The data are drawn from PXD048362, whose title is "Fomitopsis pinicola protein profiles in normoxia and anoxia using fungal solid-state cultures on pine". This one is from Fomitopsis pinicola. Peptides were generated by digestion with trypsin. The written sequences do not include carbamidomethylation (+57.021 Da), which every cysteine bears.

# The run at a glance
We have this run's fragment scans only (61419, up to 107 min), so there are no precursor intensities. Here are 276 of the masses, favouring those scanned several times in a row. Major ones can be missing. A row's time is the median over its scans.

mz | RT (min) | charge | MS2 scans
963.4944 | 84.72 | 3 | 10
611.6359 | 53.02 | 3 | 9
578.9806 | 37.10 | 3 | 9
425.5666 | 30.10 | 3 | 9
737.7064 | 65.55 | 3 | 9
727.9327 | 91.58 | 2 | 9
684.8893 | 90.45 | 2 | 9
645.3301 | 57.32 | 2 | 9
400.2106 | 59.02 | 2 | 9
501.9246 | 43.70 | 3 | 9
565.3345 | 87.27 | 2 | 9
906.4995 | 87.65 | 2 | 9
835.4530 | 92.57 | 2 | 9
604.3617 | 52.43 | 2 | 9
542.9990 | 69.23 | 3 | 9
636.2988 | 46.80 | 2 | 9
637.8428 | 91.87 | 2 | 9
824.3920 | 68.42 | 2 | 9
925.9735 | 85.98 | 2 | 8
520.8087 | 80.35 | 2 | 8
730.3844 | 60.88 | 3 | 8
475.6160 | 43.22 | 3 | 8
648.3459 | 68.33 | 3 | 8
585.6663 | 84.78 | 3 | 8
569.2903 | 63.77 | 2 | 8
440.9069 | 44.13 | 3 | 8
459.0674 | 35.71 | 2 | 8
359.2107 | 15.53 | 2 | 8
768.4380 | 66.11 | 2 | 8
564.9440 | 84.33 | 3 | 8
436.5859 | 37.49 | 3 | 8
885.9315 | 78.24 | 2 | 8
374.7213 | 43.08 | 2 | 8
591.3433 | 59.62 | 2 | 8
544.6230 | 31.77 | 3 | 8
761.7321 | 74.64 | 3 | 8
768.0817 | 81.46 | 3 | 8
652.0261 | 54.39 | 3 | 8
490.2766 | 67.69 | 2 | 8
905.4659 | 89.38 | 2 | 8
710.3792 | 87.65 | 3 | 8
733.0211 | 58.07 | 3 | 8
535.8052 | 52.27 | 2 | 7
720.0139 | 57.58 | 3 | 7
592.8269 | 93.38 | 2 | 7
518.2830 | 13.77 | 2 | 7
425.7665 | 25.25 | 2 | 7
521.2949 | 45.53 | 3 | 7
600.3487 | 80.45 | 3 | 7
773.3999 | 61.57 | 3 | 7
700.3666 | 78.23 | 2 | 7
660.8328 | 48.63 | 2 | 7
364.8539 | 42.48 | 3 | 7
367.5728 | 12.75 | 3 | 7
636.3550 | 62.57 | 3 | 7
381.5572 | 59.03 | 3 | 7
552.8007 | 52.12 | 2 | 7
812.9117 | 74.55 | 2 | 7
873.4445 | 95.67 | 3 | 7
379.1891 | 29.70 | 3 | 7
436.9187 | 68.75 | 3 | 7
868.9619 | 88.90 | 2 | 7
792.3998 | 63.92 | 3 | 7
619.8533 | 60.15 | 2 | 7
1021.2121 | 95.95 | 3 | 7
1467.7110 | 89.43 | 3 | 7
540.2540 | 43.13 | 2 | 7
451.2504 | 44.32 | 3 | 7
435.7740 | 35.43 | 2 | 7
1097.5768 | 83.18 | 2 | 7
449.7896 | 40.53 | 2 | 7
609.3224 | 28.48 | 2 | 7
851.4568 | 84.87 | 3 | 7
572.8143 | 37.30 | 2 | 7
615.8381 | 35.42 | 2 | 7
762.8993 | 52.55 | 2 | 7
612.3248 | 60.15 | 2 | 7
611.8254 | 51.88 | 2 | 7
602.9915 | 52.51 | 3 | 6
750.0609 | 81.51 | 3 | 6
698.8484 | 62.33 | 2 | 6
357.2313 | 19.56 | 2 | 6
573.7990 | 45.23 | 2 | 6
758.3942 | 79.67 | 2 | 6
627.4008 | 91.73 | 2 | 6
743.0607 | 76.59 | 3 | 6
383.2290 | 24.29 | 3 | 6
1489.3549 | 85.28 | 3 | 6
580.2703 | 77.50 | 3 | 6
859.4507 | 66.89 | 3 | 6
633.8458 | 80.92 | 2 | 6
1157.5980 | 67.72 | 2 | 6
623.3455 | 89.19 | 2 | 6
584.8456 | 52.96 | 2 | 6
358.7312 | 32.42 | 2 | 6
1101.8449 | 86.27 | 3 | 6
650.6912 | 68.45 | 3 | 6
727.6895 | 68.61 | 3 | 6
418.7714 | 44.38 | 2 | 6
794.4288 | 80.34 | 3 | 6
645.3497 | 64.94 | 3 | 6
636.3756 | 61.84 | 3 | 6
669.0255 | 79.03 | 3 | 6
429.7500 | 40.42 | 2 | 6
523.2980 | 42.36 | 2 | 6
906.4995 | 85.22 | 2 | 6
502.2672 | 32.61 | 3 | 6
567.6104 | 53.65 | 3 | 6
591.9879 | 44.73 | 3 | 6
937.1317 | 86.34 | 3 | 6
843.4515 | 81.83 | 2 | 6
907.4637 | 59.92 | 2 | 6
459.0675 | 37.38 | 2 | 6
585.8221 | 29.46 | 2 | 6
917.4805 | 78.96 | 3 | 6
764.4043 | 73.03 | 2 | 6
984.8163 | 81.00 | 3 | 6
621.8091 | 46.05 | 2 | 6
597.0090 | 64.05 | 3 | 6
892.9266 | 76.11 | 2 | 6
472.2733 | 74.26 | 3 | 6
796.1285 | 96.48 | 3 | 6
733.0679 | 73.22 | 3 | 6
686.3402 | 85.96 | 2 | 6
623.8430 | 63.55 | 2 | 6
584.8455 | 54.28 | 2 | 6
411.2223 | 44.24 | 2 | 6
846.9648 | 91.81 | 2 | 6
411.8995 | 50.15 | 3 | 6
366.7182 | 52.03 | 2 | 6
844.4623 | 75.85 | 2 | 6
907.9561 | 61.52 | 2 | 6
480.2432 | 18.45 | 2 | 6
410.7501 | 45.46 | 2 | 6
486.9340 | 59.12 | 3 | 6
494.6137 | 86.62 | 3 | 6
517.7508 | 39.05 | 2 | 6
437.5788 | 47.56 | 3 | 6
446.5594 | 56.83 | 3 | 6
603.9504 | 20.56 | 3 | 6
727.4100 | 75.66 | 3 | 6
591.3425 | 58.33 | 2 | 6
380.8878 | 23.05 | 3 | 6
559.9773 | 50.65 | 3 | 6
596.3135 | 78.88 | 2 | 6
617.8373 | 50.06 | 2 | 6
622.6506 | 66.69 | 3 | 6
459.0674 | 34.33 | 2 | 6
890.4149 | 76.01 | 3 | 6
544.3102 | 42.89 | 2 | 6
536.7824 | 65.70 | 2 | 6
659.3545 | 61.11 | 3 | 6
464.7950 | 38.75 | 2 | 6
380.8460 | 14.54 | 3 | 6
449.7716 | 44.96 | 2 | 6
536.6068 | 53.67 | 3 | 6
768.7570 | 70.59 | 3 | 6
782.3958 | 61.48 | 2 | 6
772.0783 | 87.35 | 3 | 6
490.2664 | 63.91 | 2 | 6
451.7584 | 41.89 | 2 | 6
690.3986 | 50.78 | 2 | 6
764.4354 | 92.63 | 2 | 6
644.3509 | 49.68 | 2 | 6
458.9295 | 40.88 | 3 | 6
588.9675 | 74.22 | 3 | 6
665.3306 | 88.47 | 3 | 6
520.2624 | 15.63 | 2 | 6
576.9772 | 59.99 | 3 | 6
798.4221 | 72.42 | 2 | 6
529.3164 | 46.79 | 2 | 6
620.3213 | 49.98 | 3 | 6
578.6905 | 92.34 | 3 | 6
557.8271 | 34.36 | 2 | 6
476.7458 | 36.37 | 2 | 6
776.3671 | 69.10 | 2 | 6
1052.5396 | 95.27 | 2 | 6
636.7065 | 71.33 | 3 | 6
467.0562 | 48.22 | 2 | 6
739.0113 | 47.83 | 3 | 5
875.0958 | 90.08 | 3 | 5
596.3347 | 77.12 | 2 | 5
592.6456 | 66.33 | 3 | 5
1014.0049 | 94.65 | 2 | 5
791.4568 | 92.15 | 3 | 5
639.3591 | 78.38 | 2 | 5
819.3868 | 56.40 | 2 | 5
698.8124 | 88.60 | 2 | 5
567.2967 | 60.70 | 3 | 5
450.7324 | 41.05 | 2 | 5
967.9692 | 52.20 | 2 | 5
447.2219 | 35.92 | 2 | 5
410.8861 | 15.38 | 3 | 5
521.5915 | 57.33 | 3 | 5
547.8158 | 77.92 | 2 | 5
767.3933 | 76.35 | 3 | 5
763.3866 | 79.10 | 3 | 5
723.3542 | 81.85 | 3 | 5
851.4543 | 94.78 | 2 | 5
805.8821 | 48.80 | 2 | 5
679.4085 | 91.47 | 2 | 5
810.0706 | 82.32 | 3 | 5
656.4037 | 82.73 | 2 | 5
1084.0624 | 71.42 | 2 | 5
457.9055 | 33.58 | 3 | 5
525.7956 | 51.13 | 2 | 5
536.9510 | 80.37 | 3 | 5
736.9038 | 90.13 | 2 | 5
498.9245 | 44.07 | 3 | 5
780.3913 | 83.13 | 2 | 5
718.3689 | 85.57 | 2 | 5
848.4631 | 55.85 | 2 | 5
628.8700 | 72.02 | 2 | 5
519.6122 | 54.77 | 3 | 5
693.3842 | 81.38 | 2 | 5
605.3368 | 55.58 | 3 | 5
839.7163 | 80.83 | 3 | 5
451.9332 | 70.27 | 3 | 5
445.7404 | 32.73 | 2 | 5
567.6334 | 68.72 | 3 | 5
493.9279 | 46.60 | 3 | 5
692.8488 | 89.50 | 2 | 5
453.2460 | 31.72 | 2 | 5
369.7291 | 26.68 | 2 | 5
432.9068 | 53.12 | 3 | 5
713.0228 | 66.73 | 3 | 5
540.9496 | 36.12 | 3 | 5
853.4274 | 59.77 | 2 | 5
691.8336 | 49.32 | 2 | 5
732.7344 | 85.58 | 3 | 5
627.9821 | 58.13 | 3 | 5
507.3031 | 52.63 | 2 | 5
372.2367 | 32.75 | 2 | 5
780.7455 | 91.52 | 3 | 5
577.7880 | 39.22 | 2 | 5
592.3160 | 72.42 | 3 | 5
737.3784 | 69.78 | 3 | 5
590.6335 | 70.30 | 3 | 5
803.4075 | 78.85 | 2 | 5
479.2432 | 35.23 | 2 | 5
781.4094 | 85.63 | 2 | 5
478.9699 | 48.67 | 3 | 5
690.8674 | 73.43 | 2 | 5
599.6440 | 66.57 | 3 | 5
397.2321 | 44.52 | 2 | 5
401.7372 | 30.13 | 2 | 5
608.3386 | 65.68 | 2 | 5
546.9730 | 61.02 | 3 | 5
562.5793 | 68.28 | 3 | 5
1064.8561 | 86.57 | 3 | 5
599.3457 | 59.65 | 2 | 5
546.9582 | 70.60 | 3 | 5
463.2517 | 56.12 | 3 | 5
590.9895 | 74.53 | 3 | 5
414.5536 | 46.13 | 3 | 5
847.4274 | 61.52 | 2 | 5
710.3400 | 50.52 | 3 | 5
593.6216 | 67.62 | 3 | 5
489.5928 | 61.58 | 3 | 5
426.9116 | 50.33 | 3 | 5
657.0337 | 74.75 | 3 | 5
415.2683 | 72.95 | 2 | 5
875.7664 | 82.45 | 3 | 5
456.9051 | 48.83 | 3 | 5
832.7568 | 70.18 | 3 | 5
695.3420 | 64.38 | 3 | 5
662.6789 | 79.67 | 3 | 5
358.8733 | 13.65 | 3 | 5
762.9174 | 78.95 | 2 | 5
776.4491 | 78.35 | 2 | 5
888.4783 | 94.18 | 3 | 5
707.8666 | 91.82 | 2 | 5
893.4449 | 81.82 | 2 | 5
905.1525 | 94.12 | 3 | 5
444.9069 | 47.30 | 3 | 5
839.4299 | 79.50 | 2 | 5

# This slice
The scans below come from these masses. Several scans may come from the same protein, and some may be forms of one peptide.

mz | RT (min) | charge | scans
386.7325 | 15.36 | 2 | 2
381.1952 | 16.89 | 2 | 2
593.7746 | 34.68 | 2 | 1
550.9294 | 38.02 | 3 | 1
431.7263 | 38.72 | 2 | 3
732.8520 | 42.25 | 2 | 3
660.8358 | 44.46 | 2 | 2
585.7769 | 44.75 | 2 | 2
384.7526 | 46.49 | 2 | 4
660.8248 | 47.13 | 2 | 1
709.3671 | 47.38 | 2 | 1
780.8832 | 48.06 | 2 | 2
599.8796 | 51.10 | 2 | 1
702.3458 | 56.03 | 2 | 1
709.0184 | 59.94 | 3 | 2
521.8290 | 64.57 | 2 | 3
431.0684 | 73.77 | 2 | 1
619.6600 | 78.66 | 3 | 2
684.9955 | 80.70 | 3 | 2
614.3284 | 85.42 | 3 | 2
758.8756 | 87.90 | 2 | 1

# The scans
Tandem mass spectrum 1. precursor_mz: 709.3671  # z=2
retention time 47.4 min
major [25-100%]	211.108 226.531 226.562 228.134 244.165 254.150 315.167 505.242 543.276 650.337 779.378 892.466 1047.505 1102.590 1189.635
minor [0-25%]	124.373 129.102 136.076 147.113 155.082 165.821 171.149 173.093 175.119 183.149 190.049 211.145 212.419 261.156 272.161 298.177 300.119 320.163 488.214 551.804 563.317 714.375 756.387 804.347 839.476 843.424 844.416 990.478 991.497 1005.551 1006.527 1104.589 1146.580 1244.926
Labelled peaks: 147.113 y1 +K | 244.165 y2 +P | 543.276 y5 +PSD | 756.387 y7 +NV | 843.424 y8 +S | 990.478 y9 +F | 1047.505 y10 +G | 1146.580 y11 +V | 173.093 b2 +AT | 272.161 b3 +V | 129.102 y1-18 | 155.082 b2-18 | 254.150 b3-18 | 300.119 PSD internal
Sequence: ATVVGFSNVPSDPK
Match confidence: 99%
From: Actin-like ATPase domain-containing protein (FOMPIDRAFT_1024442, S8E252, Fomitopsis schrenkii)
Apparently also in the isolation window: VQSPLLESSSIEK, 2+, precursor 708.88. Ions: 228.134 b2 | 315.167 b3 | 650.337 y6 | 779.378 y7 | 892.466 y8 | 1005.551 y9 | 1189.635 y11

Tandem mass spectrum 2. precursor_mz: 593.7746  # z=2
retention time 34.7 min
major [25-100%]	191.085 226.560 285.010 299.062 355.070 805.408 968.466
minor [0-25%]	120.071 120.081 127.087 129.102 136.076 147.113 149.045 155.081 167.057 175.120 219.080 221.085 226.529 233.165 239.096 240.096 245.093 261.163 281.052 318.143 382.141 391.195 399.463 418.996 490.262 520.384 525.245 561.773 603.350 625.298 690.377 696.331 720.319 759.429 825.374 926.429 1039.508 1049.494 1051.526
Labelled peaks: 175.120 y1 +R | 391.195 y3 +SE | 490.262 y4 +V | 603.350 y5 +I | 690.377 y6 +S | 805.408 y7 +D | 968.466 y8 +Y | 1039.508 y9 +A | 219.080 b2 +M[Oxidation]A | 382.141 b3 +Y | 155.081 b2-64 | 318.143 b3-64 | 191.085 a2 | 561.773 precursor-64^2 | 136.076 immonium Y
Sequence: M[Oxidation]AYDSIVSER
Match confidence: 99%
From: beta-glucosidase (FOMPIDRAFT_80649, S8DU32, Fomitopsis schrenkii)
Apparently also in the isolation window: IFTEAGETYR, 2+, precursor 593.79. Ions: 625.298 y5 | 696.331 y6 | 825.374 y7 | 926.429 y8

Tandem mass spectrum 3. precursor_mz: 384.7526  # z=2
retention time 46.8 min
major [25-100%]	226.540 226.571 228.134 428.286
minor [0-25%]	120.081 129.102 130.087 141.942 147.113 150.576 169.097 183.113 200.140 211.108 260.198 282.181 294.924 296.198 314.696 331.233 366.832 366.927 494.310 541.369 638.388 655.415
Labelled peaks: 147.113 y1 +K | 260.198 y2 +I | 331.233 y3 +A | 428.286 y4 +P | 541.369 y5 +I | 655.415 y6 +N | 228.134 b2 +LN | 129.102 y1-18 | 130.087 y1-17 | 638.388 y6-17 | 211.108 b2-17 | 200.140 a2 | 169.097 PA internal | 282.181 IPA internal
Sequence: LNIPAIK
Match confidence: 95%
From: beta-glucosidase (FOMPIDRAFT_80649, S8DU32, Fomitopsis schrenkii)

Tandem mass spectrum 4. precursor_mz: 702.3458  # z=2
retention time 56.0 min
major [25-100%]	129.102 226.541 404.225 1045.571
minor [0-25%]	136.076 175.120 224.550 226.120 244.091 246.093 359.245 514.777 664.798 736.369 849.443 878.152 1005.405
Labelled peaks: 175.120 y1 +R | 736.369 y6 | 849.443 y7 +I | 1045.571 y9 +PV | 244.091 b2 +NE | 514.777 y9-17^2
Sequence: NEDPVILTSEMR
Match confidence: 90%
From: Actin-like ATPase domain-containing protein (FOMPIDRAFT_1024442, S8E252, Fomitopsis schrenkii)

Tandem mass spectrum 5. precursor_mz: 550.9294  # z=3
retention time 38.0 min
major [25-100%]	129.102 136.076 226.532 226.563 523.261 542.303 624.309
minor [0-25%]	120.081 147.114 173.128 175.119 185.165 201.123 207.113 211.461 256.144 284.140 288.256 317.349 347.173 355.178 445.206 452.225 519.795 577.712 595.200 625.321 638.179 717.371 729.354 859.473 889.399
Labelled peaks: 175.119 y1 +R | 452.225 y3 +YN | 523.261 y4 +A | 624.309 y5 +T | 717.371 b6 | 207.113 a2 | 355.178 PWA internal | 136.076 immonium Y
Sequence: YAKPWAYM[Oxidation]TAYNR
Match confidence: 90%
From: beta-glucosidase (FOMPIDRAFT_80649, S8DU32, Fomitopsis schrenkii)

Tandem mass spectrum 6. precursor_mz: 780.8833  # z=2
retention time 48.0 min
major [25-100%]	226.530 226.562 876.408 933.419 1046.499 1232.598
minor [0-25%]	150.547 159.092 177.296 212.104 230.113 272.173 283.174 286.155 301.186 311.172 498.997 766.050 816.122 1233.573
Labelled peaks: 876.408 y7 | 933.419 y8 +G | 1046.499 y9 +L | 1232.598 y10 +W | 230.113 b3 +AAS | 286.155 y2-17 | 212.104 b3-18 | 311.172 b4-18 | 159.092 immonium W
Sequence: AASVWLGPTCNTQR
Match confidence: 90%
From: beta-glucosidase (FOMPIDRAFT_80649, S8DU32, Fomitopsis schrenkii)

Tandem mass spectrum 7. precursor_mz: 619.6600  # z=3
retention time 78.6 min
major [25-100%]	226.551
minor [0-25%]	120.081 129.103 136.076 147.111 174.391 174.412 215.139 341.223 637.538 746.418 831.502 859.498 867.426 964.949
Labelled peaks: 147.111 y1 +K | 867.426 y7 | 746.418 b6 | 859.498 b7 +L | 129.103 y1-18 | 120.081 immonium F | 136.076 immonium Y
Sequence: ALREIYLMPFM[Oxidation]ISEK
Match confidence: 85%
From: beta-glucosidase (FOMPIDRAFT_80649, S8DU32, Fomitopsis schrenkii)

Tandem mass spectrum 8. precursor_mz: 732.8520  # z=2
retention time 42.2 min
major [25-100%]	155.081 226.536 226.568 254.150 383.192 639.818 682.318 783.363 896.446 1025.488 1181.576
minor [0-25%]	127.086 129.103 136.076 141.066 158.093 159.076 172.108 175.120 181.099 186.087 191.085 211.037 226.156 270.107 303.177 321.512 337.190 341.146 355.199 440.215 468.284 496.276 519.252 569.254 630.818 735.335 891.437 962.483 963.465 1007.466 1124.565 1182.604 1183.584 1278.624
Labelled peaks: 175.120 y1 +R | 303.177 y3 +GA | 519.252 y5 +SE | 682.318 y6 +Y | 783.363 y7 +T | 896.446 y8 +I | 1025.488 y9 +E | 1124.565 y10 +V | 1181.576 y11 +G | 1278.624 y12 +P | 639.818 y12^2 | 341.146 b4 | 440.215 b5 +V | 569.254 b6 +E | 158.093 y1-17 | 1007.466 y9-18 | 630.818 y12-18^2 | 159.076 a2 | 127.086 PG-28 internal | 155.081 PG internal | 254.150 PGV internal | 270.107 DPG internal | 383.192 PGVE internal | 496.276 PGVEI internal | 136.076 immonium Y
Sequence: ADPGVEITYSEGAR
Match confidence: 99%
From: beta-glucosidase (FOMPIDRAFT_80649, S8DU32, Fomitopsis schrenkii)

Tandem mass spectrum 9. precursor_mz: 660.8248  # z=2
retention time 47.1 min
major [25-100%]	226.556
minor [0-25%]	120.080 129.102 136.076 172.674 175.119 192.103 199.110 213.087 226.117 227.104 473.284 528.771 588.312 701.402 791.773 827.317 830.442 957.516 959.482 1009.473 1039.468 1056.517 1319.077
Labelled peaks: 175.119 y1 +R | 473.284 y4 +GLQ | 588.312 y5 +D | 701.402 y6 +L | 830.442 y7 +E | 959.482 y8 +E | 528.771 y9^2 +P | 136.076 immonium Y
Sequence: YTPEELDGLQR
Match confidence: 99%
From: Actin-like ATPase domain-containing protein (FOMPIDRAFT_1024442, S8E252, Fomitopsis schrenkii)

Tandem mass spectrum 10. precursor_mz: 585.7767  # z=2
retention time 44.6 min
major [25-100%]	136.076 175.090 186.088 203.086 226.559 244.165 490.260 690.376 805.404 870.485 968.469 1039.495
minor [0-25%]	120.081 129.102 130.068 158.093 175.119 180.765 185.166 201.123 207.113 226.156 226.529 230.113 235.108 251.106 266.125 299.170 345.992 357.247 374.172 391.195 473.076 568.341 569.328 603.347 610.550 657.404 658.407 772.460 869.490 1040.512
Relative to scan 2, this peptide measures about 16.00 Da lighter. Recurring here: that scan's y1, y3, y4, y5, y6, y7, y8 and y9. Shifted by that mass: scan 2's b2 to 203.086.
Labelled peaks: 175.119 y1 +R | 391.195 y3 +SE | 490.260 y4 +V | 603.347 y5 +I | 690.376 y6 +S | 805.404 y7 +D | 968.469 y8 +Y | 1039.495 y9 +A | 203.086 b2 +MA | 158.093 y1-17 | 374.172 y3-17 | 175.090 a2 | 201.123 SI internal | 207.113 AY-28 internal | 235.108 AY internal | 136.076 immonium Y
Sequence: MAYDSIVSER
Match confidence: 99%
From: beta-glucosidase (FOMPIDRAFT_80649, S8DU32, Fomitopsis schrenkii)

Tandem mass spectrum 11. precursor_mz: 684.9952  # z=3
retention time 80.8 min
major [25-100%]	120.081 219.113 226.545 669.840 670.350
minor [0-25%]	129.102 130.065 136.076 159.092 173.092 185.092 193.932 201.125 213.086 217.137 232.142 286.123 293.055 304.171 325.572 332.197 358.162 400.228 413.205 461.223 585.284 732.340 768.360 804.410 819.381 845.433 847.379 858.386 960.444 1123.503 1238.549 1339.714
Labelled peaks: 232.142 y2 +GR | 585.284 y5 +THD | 732.340 y6 +F | 845.433 y7 +I | 960.444 y8 +D | 1123.503 y9 +Y | 1238.549 y10 +D | 768.360 y13^2 +PSL | 173.092 b2 +AT | 358.162 y6-17^2 | 286.123 b3-18 | 413.205 PSLD internal | 120.081 immonium F | 136.076 immonium Y
Sequence: ATMLTPSLDYDIFTHDGR
Match confidence: 99%
From: beta-glucosidase (FOMPIDRAFT_80649, S8DU32, Fomitopsis schrenkii)

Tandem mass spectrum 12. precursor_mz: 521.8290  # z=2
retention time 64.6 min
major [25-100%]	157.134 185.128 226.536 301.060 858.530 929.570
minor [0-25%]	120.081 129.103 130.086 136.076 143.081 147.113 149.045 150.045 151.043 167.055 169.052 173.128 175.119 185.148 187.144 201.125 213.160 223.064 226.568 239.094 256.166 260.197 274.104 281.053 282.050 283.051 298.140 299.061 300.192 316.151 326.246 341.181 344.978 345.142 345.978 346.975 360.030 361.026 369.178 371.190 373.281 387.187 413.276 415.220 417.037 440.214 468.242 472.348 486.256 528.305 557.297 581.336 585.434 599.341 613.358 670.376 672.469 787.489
Labelled peaks: 147.113 y1 +K | 260.197 y2 +L | 373.281 y3 +L | 472.348 y4 +V | 585.434 y5 +I | 672.469 y6 +S | 787.489 y7 +D | 858.530 y8 +A | 929.570 y9 +A | 185.128 b2 +LA | 256.166 b3 +A | 371.190 b4 +D | 670.376 b7 +SIV | 129.103 y1-18 | 130.086 y1-17 | 440.214 b5-18 | 157.134 a2 | 143.081 AA internal | 173.128 SI-28 internal | 201.125 SI internal | 213.160 IV internal | 274.104 ADS internal | 298.140 DSI-18 internal | 300.192 SIV internal | 316.151 DSI internal | 326.246 IVL internal | 345.142 AADS internal | 387.187 ADSI internal | 413.276 SIVL internal | 415.220 DSIV internal
Sequence: LAADSIVLLK
Match confidence: 99%
From: beta-glucosidase (FOMPIDRAFT_80649, S8DU32, Fomitopsis schrenkii)

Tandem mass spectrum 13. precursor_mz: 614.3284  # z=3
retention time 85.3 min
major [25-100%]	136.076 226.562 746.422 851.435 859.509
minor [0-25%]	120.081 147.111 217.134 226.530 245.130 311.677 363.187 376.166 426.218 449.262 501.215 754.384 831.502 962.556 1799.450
Against scan 7, this peptide measures about 15.99 Da lighter. Recurring here: scan 7's b6, b7 and y1. Shifted by that mass: scan 7's y7 to 851.435.
Labelled peaks: 147.111 y1 +K | 363.187 y3 +SE | 754.384 y6 +FMI | 851.435 y7 +P | 426.218 y7^2 | 746.422 b6 | 859.509 b7 +L | 217.134 PF-28 internal | 245.130 PF internal | 120.081 immonium F | 136.076 immonium Y
Sequence: ALREIYLMPFMISEK
Match confidence: 90%
From: beta-glucosidase (FOMPIDRAFT_80649, S8DU32, Fomitopsis schrenkii)

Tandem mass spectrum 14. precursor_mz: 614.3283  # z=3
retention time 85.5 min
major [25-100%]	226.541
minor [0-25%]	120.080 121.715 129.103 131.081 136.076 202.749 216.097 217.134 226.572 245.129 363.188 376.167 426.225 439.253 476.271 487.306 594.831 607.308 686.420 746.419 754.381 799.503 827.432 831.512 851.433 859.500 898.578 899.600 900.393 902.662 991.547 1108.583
The same precursor as scan 13 and at about the same time. Recurring here: that scan's b6, b7, y3, y6, y7 and y7^2.
Labelled peaks: 363.188 y3 +SEK | 476.271 y4 +I | 607.308 y5 +M | 754.381 y6 +F | 851.433 y7 +P | 426.225 y7^2 | 746.419 b6 | 859.500 b7 +L | 129.103 y1-18 | 831.512 a7 | 376.167 MPF internal | 120.080 immonium F | 136.076 immonium Y
Sequence: ALREIYLMPFMISEK
Match confidence: 99%
From: beta-glucosidase (FOMPIDRAFT_80649, S8DU32, Fomitopsis schrenkii)

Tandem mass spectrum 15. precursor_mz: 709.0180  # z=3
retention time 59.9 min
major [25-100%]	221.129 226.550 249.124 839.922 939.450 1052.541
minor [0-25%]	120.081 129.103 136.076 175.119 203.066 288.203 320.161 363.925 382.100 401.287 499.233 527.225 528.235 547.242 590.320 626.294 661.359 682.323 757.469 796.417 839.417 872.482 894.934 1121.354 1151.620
Labelled peaks: 175.119 y1 +R | 288.203 y2 +I | 590.320 y6 | 661.359 y7 +A | 939.450 y9 +YD | 1052.541 y10 +I | 839.417 y15^2 | 249.124 b2 +TF | 320.161 b3 +A | 894.934 y16-17^2 | 221.129 a2 | 527.225 PEYH internal | 626.294 PEYHV internal | 120.081 immonium F | 136.076 immonium Y | 839.922 y15^2 iso1
Sequence: TFAQPEYHVIYDAGASSIR
Match confidence: 99%
From: Actin-like ATPase domain-containing protein (FOMPIDRAFT_1024442, S8E252, Fomitopsis schrenkii)

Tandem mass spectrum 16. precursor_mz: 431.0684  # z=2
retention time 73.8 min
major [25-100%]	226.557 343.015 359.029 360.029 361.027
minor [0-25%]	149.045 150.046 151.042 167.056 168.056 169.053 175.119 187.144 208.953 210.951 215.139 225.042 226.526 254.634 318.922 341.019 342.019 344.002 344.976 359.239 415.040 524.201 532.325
Labelled peaks: none
Sequence: no reliable match

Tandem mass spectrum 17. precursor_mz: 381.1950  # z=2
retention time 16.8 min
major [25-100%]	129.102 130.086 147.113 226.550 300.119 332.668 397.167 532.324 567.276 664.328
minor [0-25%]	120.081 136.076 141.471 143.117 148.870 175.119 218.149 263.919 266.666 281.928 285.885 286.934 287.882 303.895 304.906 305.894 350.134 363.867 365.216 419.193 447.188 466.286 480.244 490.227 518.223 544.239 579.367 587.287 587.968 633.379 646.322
Labelled peaks: 147.113 y1 +K | 218.149 y2 +A | 365.216 y3 +F | 480.244 y4 +D | 567.276 y5 +S | 664.328 y6 +P | 332.668 y6^2 | 397.167 b4 | 544.239 b5 +F | 129.102 y1-18 | 130.086 y1-17 | 646.322 y6-18 | 300.119 PSD internal | 350.134 SDF internal | 447.188 PSDF internal | 518.223 PSDFA internal | 120.081 immonium F
Sequence: PPSDFAK
Match confidence: 99%
From: beta-glucosidase (FOMPIDRAFT_80649, S8DU32, Fomitopsis schrenkii)

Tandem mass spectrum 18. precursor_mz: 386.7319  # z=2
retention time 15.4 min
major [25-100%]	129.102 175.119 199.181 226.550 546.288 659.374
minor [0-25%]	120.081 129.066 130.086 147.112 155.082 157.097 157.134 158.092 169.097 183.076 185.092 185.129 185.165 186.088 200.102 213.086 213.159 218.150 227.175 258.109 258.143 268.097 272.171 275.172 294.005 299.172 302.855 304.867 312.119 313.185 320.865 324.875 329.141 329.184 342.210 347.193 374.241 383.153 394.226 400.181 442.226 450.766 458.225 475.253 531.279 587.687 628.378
Labelled peaks: 147.112 y1 +K | 218.150 y2 +A | 347.193 y3 +E | 475.253 y4 +Q | 546.288 y5 +A | 659.374 y6 +L | 227.175 b2 +LL | 129.102 y1-18 | 130.086 y1-17 | 329.184 y3-18 | 458.225 y4-17 | 199.181 a2 | 157.134 LA-28 internal | 185.129 LA internal | 200.102 AQ internal | 258.109 QE internal | 313.185 LAQ internal | 400.181 AQEA internal | 442.226 LAQE internal
Sequence: LLAQEAK
Match confidence: 98%
From: beta-glucosidase (FOMPIDRAFT_80649, S8DU32, Fomitopsis schrenkii)

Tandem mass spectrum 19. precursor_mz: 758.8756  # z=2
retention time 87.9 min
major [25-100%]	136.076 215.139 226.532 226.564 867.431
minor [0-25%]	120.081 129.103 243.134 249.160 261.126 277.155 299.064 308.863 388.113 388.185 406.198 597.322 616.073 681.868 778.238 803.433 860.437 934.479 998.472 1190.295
Labelled peaks: 867.431 y7 | 998.472 y8 +M | 243.134 b2 +EI | 406.198 b3 +Y | 129.103 y1-18 | 803.433 y7-64 | 388.185 b3-18 | 215.139 a2 | 120.081 immonium F | 136.076 immonium Y
Sequence: EIYLMPFM[Oxidation]ISEK
Match confidence: 90%
From: beta-glucosidase (FOMPIDRAFT_80649, S8DU32, Fomitopsis schrenkii)

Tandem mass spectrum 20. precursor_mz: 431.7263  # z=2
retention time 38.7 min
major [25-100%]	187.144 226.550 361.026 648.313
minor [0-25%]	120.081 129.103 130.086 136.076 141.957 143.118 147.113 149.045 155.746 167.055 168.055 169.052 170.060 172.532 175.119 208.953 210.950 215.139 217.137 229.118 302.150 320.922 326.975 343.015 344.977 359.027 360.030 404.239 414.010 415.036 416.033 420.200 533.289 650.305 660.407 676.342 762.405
Labelled peaks: 175.119 y1 +R | 420.200 y3 +MN | 533.289 y4 +L | 648.313 y5 +D | 215.139 b2 +TL | 187.144 a2
Sequence: TLDLMNR
Match confidence: 45%
From: beta-glucosidase (FOMPIDRAFT_80649, S8DU32, Fomitopsis schrenkii), if the peptide is right

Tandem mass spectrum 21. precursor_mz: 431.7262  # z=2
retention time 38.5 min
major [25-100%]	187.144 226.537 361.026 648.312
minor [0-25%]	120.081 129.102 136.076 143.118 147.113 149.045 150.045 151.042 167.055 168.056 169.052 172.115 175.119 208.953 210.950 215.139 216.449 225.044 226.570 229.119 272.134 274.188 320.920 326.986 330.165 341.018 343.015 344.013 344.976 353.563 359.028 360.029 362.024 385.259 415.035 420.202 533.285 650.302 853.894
Labelled peaks: 175.119 y1 +R | 420.202 y3 +MN | 533.285 y4 +L | 648.312 y5 +D | 215.139 b2 +TL | 330.165 b3 +D | 272.134 y2-17 | 187.144 a2
Sequence: TLDLMNR
Match confidence: 50%
From: beta-glucosidase (FOMPIDRAFT_80649, S8DU32, Fomitopsis schrenkii), if the peptide is right

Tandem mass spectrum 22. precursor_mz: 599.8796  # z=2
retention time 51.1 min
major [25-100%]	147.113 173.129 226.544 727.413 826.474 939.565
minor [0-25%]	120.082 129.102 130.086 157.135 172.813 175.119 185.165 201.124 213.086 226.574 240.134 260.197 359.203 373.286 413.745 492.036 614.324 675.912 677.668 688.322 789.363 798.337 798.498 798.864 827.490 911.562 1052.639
Relative to scan 12, this peptide measures about 156.10 Da heavier. Recurring here: scan 12's y1, y2 and y3. Shifted by that mass: that scan's b7 to 826.474 (b8 here).
Labelled peaks: 147.113 y1 +K | 260.197 y2 +L | 373.286 y3 +L | 614.324 b6 | 727.413 b7 +I | 826.474 b8 +V | 413.745 b8^2 | 939.565 b9 +L | 1052.639 b10 +L | 129.102 y1-18 | 130.086 y1-17 | 911.562 y9-18
Sequence: RLAADSIVLLK
Match confidence: 99%
From: beta-glucosidase (FOMPIDRAFT_80649, S8DU32, Fomitopsis schrenkii)

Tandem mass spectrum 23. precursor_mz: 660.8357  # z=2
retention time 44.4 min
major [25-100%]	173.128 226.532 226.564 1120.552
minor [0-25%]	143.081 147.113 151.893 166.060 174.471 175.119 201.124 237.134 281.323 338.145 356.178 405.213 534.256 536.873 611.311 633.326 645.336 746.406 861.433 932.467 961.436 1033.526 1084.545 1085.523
Labelled peaks: 175.119 y1 +R | 405.213 y3 +TE | 534.256 y4 +E | 633.326 y5 +V | 746.406 y6 +L | 861.433 y7 +D | 932.467 y8 +A | 1033.526 y9 +T | 1120.552 y10 +S | 201.124 b2 +SI | 173.128 a2
Sequence: SISTADLVETER
Match confidence: 99%
From: Actin-like ATPase domain-containing protein (FOMPIDRAFT_1024442, S8E252, Fomitopsis schrenkii)

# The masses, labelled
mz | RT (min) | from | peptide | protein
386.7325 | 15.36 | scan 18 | LLAQEAK | beta-glucosidase (S8DU32)
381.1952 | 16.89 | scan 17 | PPSDFAK | beta-glucosidase (S8DU32)
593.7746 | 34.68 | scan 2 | M[Oxidation]AYDSIVSER | beta-glucosidase (S8DU32)
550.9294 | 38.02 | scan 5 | YAKPWAYM[Oxidation]TAYNR | beta-glucosidase (S8DU32)
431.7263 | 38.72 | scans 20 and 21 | TLDLMNR (only a guess) | beta-glucosidase (S8DU32), if the peptide is right
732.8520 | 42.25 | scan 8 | ADPGVEITYSEGAR | beta-glucosidase (S8DU32)
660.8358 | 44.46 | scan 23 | SISTADLVETER | Actin-like ATPase domain-containing protein (S8E252)
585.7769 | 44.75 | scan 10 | MAYDSIVSER | beta-glucosidase (S8DU32)
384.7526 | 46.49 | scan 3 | LNIPAIK | beta-glucosidase (S8DU32)
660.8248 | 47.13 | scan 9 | YTPEELDGLQR | Actin-like ATPase domain-containing protein (S8E252)
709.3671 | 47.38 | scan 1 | ATVVGFSNVPSDPK | Actin-like ATPase domain-containing protein (S8E252)
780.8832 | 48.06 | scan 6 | AASVWLGPTCNTQR | beta-glucosidase (S8DU32)
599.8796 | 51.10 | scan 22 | RLAADSIVLLK | beta-glucosidase (S8DU32)
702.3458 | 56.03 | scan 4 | NEDPVILTSEMR | Actin-like ATPase domain-containing protein (S8E252)
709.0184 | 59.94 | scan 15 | TFAQPEYHVIYDAGASSIR | Actin-like ATPase domain-containing protein (S8E252)
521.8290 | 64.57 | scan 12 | LAADSIVLLK | beta-glucosidase (S8DU32)
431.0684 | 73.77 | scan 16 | unlabelled | -
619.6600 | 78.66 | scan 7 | ALREIYLMPFM[Oxidation]ISEK | beta-glucosidase (S8DU32)
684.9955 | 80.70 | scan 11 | ATMLTPSLDYDIFTHDGR | beta-glucosidase (S8DU32)
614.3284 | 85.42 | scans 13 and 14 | ALREIYLMPFMISEK | beta-glucosidase (S8DU32)
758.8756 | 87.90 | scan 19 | EIYLMPFM[Oxidation]ISEK | beta-glucosidase (S8DU32)

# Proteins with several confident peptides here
- Scans 1, 4, 9, 15 and 23: 5 peptides of Actin-like ATPase domain-containing protein (FOMPIDRAFT_1024442, S8E252, Fomitopsis schrenkii). These scans cover residues 110-121, 208-240, 762-772 and 794-805 of its 873 residues.
- Scans 2, 3, 5, 6, 7, 8, 10, 11, 12, 13, 14, 17, 18, 19 and 22: 12 peptides of beta-glucosidase (FOMPIDRAFT_80649, S8DU32, Fomitopsis schrenkii). These scans cover residues 2-8, 41-47, 91-97, 100-113, 164-201, 318-328 and 385-416 of its 862 residues. Scans 20 and 21 may belong here too.